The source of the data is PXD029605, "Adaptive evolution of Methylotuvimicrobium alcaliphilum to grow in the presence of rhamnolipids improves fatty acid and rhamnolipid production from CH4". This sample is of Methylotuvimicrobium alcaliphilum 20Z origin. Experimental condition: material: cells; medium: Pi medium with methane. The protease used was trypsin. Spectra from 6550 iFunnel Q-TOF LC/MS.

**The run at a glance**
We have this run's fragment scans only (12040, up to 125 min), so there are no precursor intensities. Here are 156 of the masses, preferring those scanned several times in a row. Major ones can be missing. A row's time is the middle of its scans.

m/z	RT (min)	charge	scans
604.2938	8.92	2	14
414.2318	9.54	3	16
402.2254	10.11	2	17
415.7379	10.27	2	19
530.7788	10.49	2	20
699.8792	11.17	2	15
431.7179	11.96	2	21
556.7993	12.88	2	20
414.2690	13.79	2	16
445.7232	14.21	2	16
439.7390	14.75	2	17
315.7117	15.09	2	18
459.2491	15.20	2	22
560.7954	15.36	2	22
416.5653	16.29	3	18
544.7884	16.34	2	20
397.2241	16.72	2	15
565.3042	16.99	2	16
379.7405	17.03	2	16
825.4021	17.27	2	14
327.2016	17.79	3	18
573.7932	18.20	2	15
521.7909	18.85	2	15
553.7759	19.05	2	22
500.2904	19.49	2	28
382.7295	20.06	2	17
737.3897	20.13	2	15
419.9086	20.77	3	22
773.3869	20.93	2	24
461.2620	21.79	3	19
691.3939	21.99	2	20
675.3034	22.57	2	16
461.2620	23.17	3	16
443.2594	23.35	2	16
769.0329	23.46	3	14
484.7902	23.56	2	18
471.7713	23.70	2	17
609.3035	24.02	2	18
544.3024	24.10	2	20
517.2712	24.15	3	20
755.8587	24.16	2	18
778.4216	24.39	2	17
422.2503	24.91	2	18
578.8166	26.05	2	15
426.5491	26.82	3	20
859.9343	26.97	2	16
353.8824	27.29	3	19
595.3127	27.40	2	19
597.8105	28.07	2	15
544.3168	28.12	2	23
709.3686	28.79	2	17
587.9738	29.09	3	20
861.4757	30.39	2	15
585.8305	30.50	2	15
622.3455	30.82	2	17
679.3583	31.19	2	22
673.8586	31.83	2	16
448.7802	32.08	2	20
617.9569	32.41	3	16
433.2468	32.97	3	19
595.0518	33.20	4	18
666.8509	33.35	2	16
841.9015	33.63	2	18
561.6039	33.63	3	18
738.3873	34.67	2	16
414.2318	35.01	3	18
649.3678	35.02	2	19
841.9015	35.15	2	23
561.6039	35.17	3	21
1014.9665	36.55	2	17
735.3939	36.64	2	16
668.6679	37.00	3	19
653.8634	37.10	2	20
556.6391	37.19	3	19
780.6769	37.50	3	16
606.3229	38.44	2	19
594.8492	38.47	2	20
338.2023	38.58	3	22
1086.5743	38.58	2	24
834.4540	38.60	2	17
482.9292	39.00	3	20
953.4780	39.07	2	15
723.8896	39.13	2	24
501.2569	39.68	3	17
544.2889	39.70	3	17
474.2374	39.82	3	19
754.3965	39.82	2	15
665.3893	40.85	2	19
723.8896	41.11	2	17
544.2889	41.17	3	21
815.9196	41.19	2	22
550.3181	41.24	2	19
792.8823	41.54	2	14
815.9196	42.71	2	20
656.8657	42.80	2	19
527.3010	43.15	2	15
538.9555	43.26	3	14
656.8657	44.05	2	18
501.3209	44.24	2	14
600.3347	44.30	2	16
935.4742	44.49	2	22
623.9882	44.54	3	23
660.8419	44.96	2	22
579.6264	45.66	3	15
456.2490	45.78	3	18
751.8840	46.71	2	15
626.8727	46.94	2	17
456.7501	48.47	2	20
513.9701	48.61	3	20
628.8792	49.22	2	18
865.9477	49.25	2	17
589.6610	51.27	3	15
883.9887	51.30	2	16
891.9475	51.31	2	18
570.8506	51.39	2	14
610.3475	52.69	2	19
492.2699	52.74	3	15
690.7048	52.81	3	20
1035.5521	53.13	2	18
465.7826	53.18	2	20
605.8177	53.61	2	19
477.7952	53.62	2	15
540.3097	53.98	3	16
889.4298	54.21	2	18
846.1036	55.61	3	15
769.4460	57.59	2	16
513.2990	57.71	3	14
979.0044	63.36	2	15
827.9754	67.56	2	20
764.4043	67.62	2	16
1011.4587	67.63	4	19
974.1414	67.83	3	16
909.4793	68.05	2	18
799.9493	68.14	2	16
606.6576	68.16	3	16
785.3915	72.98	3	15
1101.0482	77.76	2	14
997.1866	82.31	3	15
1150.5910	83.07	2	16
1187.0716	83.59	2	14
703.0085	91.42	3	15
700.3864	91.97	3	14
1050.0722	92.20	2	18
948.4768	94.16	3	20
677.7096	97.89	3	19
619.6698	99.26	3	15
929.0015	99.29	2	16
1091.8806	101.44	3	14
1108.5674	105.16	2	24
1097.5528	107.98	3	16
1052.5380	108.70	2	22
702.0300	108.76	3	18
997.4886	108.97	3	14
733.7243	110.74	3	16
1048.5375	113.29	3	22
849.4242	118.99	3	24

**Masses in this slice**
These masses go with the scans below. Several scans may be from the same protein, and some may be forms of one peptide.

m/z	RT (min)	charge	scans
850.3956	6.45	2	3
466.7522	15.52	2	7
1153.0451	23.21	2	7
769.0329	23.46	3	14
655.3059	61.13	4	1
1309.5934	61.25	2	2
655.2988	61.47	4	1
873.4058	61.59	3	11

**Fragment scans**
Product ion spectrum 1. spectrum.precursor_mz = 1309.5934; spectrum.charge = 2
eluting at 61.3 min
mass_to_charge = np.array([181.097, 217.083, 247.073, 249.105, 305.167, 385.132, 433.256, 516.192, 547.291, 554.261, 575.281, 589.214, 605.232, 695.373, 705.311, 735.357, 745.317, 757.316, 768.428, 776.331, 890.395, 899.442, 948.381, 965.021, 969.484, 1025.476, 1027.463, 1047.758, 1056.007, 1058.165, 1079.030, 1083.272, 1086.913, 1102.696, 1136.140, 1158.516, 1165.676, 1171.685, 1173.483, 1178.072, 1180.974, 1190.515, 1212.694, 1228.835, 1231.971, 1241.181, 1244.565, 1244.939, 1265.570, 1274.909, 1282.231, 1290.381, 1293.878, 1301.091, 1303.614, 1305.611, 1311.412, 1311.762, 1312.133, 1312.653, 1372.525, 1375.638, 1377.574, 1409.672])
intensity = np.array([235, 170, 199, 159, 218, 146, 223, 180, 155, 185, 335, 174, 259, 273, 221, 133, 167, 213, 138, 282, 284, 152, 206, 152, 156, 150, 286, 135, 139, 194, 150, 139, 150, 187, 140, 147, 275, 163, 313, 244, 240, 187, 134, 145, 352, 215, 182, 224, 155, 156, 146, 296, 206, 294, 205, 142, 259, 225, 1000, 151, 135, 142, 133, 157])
Rank 1: SEMDAAVAGNLGQALYHWEAAEER (very likely)
Ion assignments:
- b2, 217.08
- y5, 575.28
- b6, 605.23
- b8-H2O, 757.32
- y7, 890.40
- y8, 1027.46
- y9, 1190.52
- b13, 1244.57
- precursor-NH3++, 1301.09
- y10, 1303.61

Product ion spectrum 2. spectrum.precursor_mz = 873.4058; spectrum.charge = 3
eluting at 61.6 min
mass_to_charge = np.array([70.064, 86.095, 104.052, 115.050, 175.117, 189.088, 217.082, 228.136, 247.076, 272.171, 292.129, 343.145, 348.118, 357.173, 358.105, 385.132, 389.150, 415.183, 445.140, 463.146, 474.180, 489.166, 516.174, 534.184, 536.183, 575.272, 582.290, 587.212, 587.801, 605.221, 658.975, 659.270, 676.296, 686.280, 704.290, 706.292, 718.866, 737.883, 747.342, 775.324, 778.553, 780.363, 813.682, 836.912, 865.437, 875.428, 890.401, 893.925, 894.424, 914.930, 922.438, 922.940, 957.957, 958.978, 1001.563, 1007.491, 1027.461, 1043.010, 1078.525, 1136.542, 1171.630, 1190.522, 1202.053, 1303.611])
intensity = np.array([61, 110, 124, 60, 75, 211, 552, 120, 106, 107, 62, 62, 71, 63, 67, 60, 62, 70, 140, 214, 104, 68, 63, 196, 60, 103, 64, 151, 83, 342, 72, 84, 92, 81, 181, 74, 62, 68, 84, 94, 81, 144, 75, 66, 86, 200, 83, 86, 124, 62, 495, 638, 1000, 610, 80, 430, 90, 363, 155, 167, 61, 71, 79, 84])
Same neutral mass as scan 1, at another charge and at about the same time. The peaks in common include that scan's b2, b6, y5, y7, y8, y9 and y10.
Rank 1: SEMDAAVAGNLGQALYHWEAAEER (very likely)
Ion assignments:
- imm(L/I), 86.10
- imm(M), 104.05
- y1, 175.12
- a2, 189.09
- b2, 217.08
- MD internal, 247.08
- b3, 348.12
- MDAA internal, 389.15
- b4-H2O, 445.14
- b4, 463.15
- b5-H2O, 516.17
- b5, 534.18
- y5, 575.27
- b6-H2O, 587.21
- b6, 605.22
- a7, 676.30
- b7-H2O, 686.28
- b7, 704.29
- b8, 775.32
- y13++, 780.36
- y14++, 836.91
- y7, 890.40
- y15++, 893.93
- y15++ M+1, 894.42
- y16++, 922.44
- y16++ M+1, 922.94
- y18++, 1007.49
- y8, 1027.46
- y19++, 1043.01
- y20++, 1078.53
- y9, 1190.52
- y10, 1303.61

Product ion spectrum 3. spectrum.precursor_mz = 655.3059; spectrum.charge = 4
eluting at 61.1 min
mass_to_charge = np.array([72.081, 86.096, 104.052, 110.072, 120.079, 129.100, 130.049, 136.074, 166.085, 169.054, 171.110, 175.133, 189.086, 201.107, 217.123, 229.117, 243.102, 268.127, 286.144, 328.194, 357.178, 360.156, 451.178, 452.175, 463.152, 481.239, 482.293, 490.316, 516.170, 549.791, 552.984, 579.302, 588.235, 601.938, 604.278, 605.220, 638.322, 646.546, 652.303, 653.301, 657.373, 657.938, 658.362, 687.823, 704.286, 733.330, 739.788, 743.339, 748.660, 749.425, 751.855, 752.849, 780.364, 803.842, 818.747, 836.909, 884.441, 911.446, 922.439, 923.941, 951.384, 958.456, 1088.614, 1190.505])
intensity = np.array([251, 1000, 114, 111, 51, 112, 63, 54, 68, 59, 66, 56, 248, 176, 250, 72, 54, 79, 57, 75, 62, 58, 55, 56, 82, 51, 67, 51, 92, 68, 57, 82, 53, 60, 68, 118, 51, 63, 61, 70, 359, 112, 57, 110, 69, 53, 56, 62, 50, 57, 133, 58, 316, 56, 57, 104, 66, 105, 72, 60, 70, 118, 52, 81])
Same neutral mass as scan 2, at another charge and at about the same time. Recurring here: scan 2's b4, b6, b7, y9, y13++, y14++ and y16++.
Rank 1: SEMDAAVAGNLGQALYHWEAAEER (very likely)
Ion assignments:
- imm(V), 72.08
- imm(L/I), 86.10
- imm(M), 104.05
- imm(H), 110.07
- imm(Y), 136.07
- AV internal, 171.11
- a2, 189.09
- DAAV internal, 357.18
- b4, 463.15
- b5-H2O, 516.17
- b6, 605.22
- y10++, 652.30
- y11++, 687.82
- b7, 704.29
- y12-NH3++, 743.34
- y12++, 751.86
- y13++, 780.36
- y14++, 836.91
- y16++, 922.44
- y9, 1190.51

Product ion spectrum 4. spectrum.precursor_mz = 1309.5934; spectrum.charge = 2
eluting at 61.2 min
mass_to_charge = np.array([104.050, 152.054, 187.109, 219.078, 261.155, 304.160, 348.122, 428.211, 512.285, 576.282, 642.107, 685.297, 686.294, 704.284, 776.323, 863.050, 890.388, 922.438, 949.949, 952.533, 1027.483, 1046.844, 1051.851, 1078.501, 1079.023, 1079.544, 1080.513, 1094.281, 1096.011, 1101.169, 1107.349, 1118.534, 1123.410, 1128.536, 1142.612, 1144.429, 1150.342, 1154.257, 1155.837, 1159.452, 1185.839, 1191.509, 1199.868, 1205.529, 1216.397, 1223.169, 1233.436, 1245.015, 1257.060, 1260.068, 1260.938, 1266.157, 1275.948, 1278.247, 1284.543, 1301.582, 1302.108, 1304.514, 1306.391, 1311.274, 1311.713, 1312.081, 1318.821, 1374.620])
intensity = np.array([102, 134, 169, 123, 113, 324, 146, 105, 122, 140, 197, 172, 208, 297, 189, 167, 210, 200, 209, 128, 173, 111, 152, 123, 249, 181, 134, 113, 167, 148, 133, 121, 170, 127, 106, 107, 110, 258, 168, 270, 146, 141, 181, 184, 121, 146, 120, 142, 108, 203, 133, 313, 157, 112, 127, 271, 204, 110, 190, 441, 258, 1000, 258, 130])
Same neutral mass as scan 2, in a different charge state and at about the same time. The peaks in common include that scan's b3, b7, y7, y16++ and y20++.
Rank 1: SEMDAAVAGNLGQALYHWEAAEER (very likely)
Ion assignments:
- imm(M), 104.05
- y2, 304.16
- b3, 348.12
- b7-H2O, 686.29
- b7, 704.28
- y7, 890.39
- y16++, 922.44
- y20++, 1078.50
- y23-H2O++, 1257.06
- y11, 1374.62

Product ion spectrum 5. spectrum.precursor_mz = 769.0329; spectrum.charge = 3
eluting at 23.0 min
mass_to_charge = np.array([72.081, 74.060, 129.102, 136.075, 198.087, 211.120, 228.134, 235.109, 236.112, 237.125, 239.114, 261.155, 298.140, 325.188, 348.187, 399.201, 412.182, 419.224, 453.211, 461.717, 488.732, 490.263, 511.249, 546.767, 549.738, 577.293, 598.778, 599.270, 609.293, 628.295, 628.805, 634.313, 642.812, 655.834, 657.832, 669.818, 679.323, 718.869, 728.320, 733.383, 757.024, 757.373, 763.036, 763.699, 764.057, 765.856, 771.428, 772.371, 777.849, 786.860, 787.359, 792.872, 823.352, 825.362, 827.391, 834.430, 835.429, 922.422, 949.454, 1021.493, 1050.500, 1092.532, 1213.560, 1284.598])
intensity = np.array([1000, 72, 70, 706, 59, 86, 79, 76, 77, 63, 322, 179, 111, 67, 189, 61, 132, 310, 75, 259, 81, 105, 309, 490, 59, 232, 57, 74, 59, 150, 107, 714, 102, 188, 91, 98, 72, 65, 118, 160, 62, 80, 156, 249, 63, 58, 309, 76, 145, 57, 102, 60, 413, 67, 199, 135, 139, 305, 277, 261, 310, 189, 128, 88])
Rank 1: THPEATADVVAYTDTVGSAASNK (near certain)
Ion assignments:
- imm(V), 72.08
- y1++, 74.06
- y1-H2O, 129.10
- imm(Y), 136.08
- a2, 211.12
- AY internal, 235.11
- y5-NH3++, 237.13
- b2, 239.11
- y2, 261.16
- PEA internal, 298.14
- y3, 348.19
- b8++, 412.18
- y4, 419.22
- b9++, 461.72
- y5, 490.26
- b10++, 511.25
- b11++, 546.77
- y6, 577.29
- y12-NH3++, 598.78
- b12++, 628.30
- y7, 634.31
- y13++, 642.81
- b13-H2O++, 669.82
- y8, 733.38
- precursor-H2O+++, 763.04
- b15-H2O++, 777.85
- b15++, 786.86
- b15++ M+1, 787.36
- b8, 823.35
- b16-H2O++, 827.39
- y9, 834.43
- y9 M+1, 835.43
- b9, 922.42
- y10, 949.45
- b10, 1021.49
- y11, 1050.50
- b11, 1092.53
- y12, 1213.56
- y13, 1284.60

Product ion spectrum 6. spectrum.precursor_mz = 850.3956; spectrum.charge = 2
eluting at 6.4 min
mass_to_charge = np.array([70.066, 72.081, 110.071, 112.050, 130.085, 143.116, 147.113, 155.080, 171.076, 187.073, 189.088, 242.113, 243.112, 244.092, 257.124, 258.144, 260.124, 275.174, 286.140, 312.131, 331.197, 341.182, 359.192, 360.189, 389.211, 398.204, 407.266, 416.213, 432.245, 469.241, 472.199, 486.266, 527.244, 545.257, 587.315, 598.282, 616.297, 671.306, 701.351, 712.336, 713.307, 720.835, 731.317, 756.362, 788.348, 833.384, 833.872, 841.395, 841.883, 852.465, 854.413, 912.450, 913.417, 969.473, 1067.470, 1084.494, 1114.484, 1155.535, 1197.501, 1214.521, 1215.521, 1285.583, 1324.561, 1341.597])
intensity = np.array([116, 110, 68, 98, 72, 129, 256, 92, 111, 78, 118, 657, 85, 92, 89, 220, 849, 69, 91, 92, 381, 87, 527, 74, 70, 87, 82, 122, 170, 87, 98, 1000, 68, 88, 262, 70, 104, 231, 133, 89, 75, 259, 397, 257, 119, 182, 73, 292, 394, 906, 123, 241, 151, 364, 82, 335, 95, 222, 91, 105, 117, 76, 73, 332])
Rank 1: TSAVGEADGPNNTPNQK (near certain)
Ion assignments:
- imm(P), 70.07
- imm(V), 72.08
- y1-NH3, 130.09
- y1, 147.11
- GP internal, 155.08
- b2-H2O, 171.08
- b2, 189.09
- b3-H2O, 242.11
- ADG internal, 244.09
- y2-NH3, 258.14
- b3, 260.12
- y2, 275.17
- VGE internal, 286.14
- a4, 331.20
- b4-H2O, 341.18
- b4, 359.19
- y3, 389.21
- b5-H2O, 398.20
- b5, 416.21
- y4-NH3, 469.24
- y4, 486.27
- b6-H2O, 527.24
- b6, 545.26
- y5, 587.32
- b7-H2O, 598.28
- b7, 616.30
- y13++, 671.31
- y6, 701.35
- y14-NH3++, 712.34
- b8-H2O, 713.31
- y14++, 720.84
- b8, 731.32
- y15++, 756.36
- b9, 788.35
- precursor-H2O++, 841.40
- precursor-NH3++, 841.88
- y8, 912.45
- y9, 969.47
- y10-NH3, 1067.47
- y10, 1084.49
- y11, 1155.54
- b13-NH3, 1197.50
- b13, 1214.52
- b13 M+1, 1215.52
- y13-NH3, 1324.56
- y13, 1341.60

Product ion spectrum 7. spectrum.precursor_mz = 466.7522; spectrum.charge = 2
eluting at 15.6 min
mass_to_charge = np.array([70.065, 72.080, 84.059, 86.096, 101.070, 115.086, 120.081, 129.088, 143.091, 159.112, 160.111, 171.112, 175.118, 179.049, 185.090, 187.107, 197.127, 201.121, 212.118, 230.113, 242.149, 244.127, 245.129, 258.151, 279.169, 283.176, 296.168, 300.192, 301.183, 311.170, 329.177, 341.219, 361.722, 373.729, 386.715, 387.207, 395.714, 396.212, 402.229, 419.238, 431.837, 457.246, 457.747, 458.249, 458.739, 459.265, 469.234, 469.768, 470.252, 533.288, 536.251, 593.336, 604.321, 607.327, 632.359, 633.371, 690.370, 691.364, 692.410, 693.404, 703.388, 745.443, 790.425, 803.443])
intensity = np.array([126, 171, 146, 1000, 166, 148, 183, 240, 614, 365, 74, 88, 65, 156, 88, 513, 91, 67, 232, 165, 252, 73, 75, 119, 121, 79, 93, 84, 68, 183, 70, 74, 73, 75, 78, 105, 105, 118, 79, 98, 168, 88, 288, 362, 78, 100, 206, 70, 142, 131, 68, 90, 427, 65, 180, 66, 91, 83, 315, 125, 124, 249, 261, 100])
Rank 1: AASVANMLR (near certain)
Ion assignments:
- imm(V), 72.08
- imm(L/I), 86.10
- a2, 115.09
- y1, 175.12
- b3, 230.11
- a4, 301.18
- b4-H2O, 311.17
- b4, 329.18
- y7-H2O++, 386.72
- y7++, 395.71
- y3, 419.24
- precursor-H2O++, 457.75
- y4, 533.29
- y5, 604.32
- y6, 703.39
- y7, 790.43

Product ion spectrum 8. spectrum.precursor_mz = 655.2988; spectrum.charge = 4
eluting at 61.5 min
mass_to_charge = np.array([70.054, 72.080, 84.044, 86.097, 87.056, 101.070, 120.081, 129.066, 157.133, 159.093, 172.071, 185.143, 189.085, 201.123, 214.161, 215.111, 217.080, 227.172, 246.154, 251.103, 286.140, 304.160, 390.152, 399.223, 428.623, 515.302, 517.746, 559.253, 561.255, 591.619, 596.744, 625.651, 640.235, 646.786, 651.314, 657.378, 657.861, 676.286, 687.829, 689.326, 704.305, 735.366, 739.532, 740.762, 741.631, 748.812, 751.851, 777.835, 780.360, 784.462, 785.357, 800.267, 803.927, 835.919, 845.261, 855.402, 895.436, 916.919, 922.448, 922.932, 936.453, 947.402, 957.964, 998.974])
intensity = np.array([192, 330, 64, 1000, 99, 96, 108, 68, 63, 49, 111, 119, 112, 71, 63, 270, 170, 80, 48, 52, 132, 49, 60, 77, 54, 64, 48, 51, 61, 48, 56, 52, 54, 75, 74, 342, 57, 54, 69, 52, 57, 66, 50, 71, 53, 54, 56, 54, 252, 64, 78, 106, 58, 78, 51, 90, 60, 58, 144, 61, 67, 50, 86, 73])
Same precursor as scan 3 and at about the same time. The peaks in common include that scan's y11++, y12++, y13++ and y16++.
Rank 1: SEMDAAVAGNLGQALYHWEAAEER (very likely)
Ion assignments:
- imm(V), 72.08
- imm(E-H2O), 84.04
- imm(L/I), 86.10
- imm(N), 87.06
- imm(Q), 101.07
- imm(W), 159.09
- a2, 189.09
- b2, 217.08
- y2, 304.16
- y11++, 687.83
- b7, 704.31
- y12++, 751.85
- y13++, 780.36
- y16++, 922.45
- y17++, 957.96
- y18-NH3++, 998.97

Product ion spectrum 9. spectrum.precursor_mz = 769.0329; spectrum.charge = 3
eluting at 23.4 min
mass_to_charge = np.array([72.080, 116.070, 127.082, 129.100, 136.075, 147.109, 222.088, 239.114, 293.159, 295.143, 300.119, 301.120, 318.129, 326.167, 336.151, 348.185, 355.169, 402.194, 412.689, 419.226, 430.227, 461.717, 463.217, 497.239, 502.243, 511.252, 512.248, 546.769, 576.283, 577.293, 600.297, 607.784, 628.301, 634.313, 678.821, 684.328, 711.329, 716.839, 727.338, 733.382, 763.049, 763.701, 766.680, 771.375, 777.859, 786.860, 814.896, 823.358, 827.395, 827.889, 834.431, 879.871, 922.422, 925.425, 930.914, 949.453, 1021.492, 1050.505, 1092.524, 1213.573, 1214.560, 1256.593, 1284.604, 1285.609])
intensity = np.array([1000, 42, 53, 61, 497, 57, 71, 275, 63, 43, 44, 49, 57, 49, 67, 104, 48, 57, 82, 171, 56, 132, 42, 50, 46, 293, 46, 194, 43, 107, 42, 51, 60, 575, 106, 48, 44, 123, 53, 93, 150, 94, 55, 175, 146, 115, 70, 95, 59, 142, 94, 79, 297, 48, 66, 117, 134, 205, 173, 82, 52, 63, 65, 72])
The same precursor as scan 5 and at about the same time. Shared peaks include scan 5's y6, y7, y8, y9, y10, y11, y12 and y13.
Rank 1: THPEATADVVAYTDTVGSAASNK (near certain)
Ion assignments:
- imm(V), 72.08
- imm(Y), 136.08
- b2, 239.11
- TDT-H2O internal, 300.12
- TDT internal, 318.13
- y3, 348.19
- y4-NH3, 402.19
- y4, 419.23
- b9++, 461.72
- b10-H2O++, 502.24
- b10++, 511.25
- b11++, 546.77
- y6, 577.29
- b12++, 628.30
- y7, 634.31
- b13++, 678.82
- b14-H2O++, 727.34
- y8, 733.38
- b15-H2O++, 777.86
- b15++, 786.86
- b8, 823.36
- b16-H2O++, 827.40
- y9, 834.43
- b9, 922.42
- y10, 949.45
- b10, 1021.49
- y11, 1050.51
- b11, 1092.52
- y12, 1213.57
- y13, 1284.60
- y13 M+1, 1285.61

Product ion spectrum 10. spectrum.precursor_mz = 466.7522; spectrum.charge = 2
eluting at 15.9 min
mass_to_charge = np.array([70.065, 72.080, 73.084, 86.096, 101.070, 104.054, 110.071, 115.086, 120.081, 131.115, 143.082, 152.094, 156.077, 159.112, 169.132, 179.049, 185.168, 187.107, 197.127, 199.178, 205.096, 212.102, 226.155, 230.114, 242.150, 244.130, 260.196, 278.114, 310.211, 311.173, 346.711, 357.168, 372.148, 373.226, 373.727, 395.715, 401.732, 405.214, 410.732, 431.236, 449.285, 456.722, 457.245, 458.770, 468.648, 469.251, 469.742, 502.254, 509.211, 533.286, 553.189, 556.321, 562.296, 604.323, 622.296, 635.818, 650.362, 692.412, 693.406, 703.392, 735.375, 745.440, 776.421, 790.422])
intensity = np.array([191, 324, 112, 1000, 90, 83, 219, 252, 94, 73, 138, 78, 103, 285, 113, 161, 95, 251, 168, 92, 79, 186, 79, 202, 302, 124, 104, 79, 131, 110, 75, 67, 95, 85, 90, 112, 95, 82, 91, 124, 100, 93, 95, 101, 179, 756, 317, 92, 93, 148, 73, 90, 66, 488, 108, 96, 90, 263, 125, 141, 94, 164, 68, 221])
The same precursor as scan 7 and at about the same time. Shared peaks include that scan's b3, y4, y5, y6, y7 and y7++.
Rank 1: AASVANMLR (near certain)
Ion assignments:
- imm(V), 72.08
- imm(L/I), 86.10
- imm(M), 104.05
- a2, 115.09
- b2, 143.08
- b3-H2O, 212.10
- b3, 230.11
- b4-H2O, 311.17
- y7++, 395.72
- y8++, 431.24
- y4, 533.29
- y5, 604.32
- y6, 703.39
- y7, 790.42

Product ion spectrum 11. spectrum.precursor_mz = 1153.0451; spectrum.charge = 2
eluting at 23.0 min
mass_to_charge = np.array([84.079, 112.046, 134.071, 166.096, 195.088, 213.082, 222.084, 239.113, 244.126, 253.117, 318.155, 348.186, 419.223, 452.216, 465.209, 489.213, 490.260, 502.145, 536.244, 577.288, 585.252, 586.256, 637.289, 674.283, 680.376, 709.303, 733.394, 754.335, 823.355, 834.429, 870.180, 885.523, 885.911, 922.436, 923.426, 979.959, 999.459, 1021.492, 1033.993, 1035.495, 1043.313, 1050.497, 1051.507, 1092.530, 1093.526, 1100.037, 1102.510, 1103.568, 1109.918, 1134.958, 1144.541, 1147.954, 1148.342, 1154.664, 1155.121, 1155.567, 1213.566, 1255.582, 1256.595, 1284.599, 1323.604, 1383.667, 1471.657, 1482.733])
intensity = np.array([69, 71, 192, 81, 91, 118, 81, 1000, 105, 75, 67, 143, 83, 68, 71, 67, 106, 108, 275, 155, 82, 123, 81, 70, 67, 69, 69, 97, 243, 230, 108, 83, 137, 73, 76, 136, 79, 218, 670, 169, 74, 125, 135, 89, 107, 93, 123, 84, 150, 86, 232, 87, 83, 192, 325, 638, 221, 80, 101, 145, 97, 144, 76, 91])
The same neutral mass as scan 5, at another charge and at about the same time. Recurring here: that scan's y3, y4, y5, y6, y9, y11, y12 and y13.
Rank 1: THPEATADVVAYTDTVGSAASNK (near certain)
Ion assignments:
- imm(K-NH3), 84.08
- b2, 239.11
- y2-NH3, 244.13
- b3-H2O, 318.16
- y3, 348.19
- y4, 419.22
- b4, 465.21
- y5, 490.26
- b5, 536.24
- y6, 577.29
- PEATAD internal, 585.25
- b6, 637.29
- b8, 823.36
- y9, 834.43
- b10, 1021.49
- y21++, 1033.99
- y11, 1050.50
- y11 M+1, 1051.51
- b11, 1092.53
- y22-H2O++, 1093.53
- precursor-NH3++, 1144.54
- y12, 1213.57
- b12, 1255.58
- b12 M+1, 1256.60
- y13, 1284.60
- y14, 1383.67
- b14, 1471.66
- y15, 1482.73

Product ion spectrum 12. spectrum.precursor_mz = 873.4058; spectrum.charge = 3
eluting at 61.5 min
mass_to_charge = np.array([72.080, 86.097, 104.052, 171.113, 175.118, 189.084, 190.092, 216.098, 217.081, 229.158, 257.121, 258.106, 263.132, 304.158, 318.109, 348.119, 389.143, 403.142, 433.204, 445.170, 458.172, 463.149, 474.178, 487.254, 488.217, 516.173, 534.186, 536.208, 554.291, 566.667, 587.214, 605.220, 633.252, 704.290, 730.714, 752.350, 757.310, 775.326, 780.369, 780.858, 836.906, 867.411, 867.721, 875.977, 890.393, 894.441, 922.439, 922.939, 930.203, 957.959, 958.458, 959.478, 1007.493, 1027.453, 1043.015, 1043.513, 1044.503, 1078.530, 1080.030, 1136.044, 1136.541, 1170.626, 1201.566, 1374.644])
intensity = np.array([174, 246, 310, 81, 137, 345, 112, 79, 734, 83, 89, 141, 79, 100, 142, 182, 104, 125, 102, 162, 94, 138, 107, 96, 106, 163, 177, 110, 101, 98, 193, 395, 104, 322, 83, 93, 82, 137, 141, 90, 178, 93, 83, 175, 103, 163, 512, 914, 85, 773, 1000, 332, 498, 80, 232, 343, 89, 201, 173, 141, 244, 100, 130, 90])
Same precursor as scan 2 and at about the same time. Shared peaks include scan 2's y7, y8, y13++, y14++, y16++, y18++, y19++ and y20++.
Rank 1: SEMDAAVAGNLGQALYHWEAAEER (very likely)
Ion assignments:
- imm(V), 72.08
- imm(L/I), 86.10
- imm(M), 104.05
- AV internal, 171.11
- y1, 175.12
- a2, 189.08
- b2, 217.08
- DAA internal, 258.11
- y2, 304.16
- MDA internal, 318.11
- b3, 348.12
- y3, 433.20
- b4, 463.15
- b5-H2O, 516.17
- b5, 534.19
- b6-H2O, 587.21
- b6, 605.22
- b7, 704.29
- b8-H2O, 757.31
- b8, 775.33
- y13++, 780.37
- y14++, 836.91
- precursor-H2O+++, 867.41
- precursor-NH3+++, 867.72
- y7, 890.39
- y16++, 922.44
- y16++ M+1, 922.94
- y18++, 1007.49
- y8, 1027.45
- y19++, 1043.02
- y19++ M+1, 1043.51
- y20++, 1078.53
- y21++, 1136.04
- y21++ M+1, 1136.54
- y22++, 1201.57
- y11, 1374.64

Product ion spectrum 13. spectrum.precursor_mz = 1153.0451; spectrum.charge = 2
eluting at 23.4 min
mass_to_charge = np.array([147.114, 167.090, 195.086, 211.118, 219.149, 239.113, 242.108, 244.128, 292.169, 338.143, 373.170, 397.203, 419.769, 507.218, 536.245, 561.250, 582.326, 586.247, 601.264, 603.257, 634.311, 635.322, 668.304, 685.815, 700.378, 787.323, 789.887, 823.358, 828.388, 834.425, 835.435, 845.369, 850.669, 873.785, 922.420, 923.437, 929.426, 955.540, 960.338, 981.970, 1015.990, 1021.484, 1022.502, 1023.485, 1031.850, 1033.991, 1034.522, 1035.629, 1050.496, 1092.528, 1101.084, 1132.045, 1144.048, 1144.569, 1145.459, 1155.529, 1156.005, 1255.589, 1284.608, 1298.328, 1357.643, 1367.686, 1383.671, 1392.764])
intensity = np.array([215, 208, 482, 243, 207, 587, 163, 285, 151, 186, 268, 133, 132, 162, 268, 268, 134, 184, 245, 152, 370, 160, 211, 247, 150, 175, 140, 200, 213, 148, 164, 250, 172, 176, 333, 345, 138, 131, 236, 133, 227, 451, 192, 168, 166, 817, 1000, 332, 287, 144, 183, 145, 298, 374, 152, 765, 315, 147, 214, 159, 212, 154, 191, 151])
Same precursor as scan 11 and at about the same time. The peaks in common include scan 11's b10, b11, b12, y9, y11, y13, y14 and y21++.
Rank 1: THPEATADVVAYTDTVGSAASNK (very likely)
Ion assignments:
- y1, 147.11
- a2, 211.12
- b2, 239.11
- y2-NH3, 244.13
- EATA internal, 373.17
- b5, 536.25
- y7, 634.31
- b8, 823.36
- y9, 834.43
- b9, 922.42
- b10, 1021.48
- y21++, 1033.99
- y11, 1050.50
- b11, 1092.53
- precursor-H2O++, 1144.05
- b12, 1255.59
- y13, 1284.61
- y14, 1383.67

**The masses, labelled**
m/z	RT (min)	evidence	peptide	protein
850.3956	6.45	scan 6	TSAVGEADGPNNTPNQK	OmpA-like domain-containing protein (G4SZZ3)
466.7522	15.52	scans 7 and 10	AASVANMLR	OmpA-like domain-containing protein (G4SZZ3)
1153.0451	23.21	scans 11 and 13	THPEATADVVAYTDTVGSAASNK	OmpA-like domain-containing protein (G4SZZ3)
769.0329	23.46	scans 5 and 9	THPEATADVVAYTDTVGSAASNK	OmpA-like domain-containing protein (G4SZZ3)
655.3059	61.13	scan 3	SEMDAAVAGNLGQALYHWEAAEER	OmpA-like domain-containing protein (G4SZZ3)
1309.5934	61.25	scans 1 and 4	SEMDAAVAGNLGQALYHWEAAEER	OmpA-like domain-containing protein (G4SZZ3)
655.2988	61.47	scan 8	SEMDAAVAGNLGQALYHWEAAEER	OmpA-like domain-containing protein (G4SZZ3)
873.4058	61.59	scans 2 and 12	SEMDAAVAGNLGQALYHWEAAEER	OmpA-like domain-containing protein (G4SZZ3)

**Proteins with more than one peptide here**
- Scans 1, 2, 3, 4, 5, 6, 7, 8, 9, 10, 11, 12 and 13: 4 peptides of OmpA-like domain-containing protein (MEALZ_0586, G4SZZ3). These scans cover residues 32-55, 147-169, 176-184 and 195-211 of its 231 residues.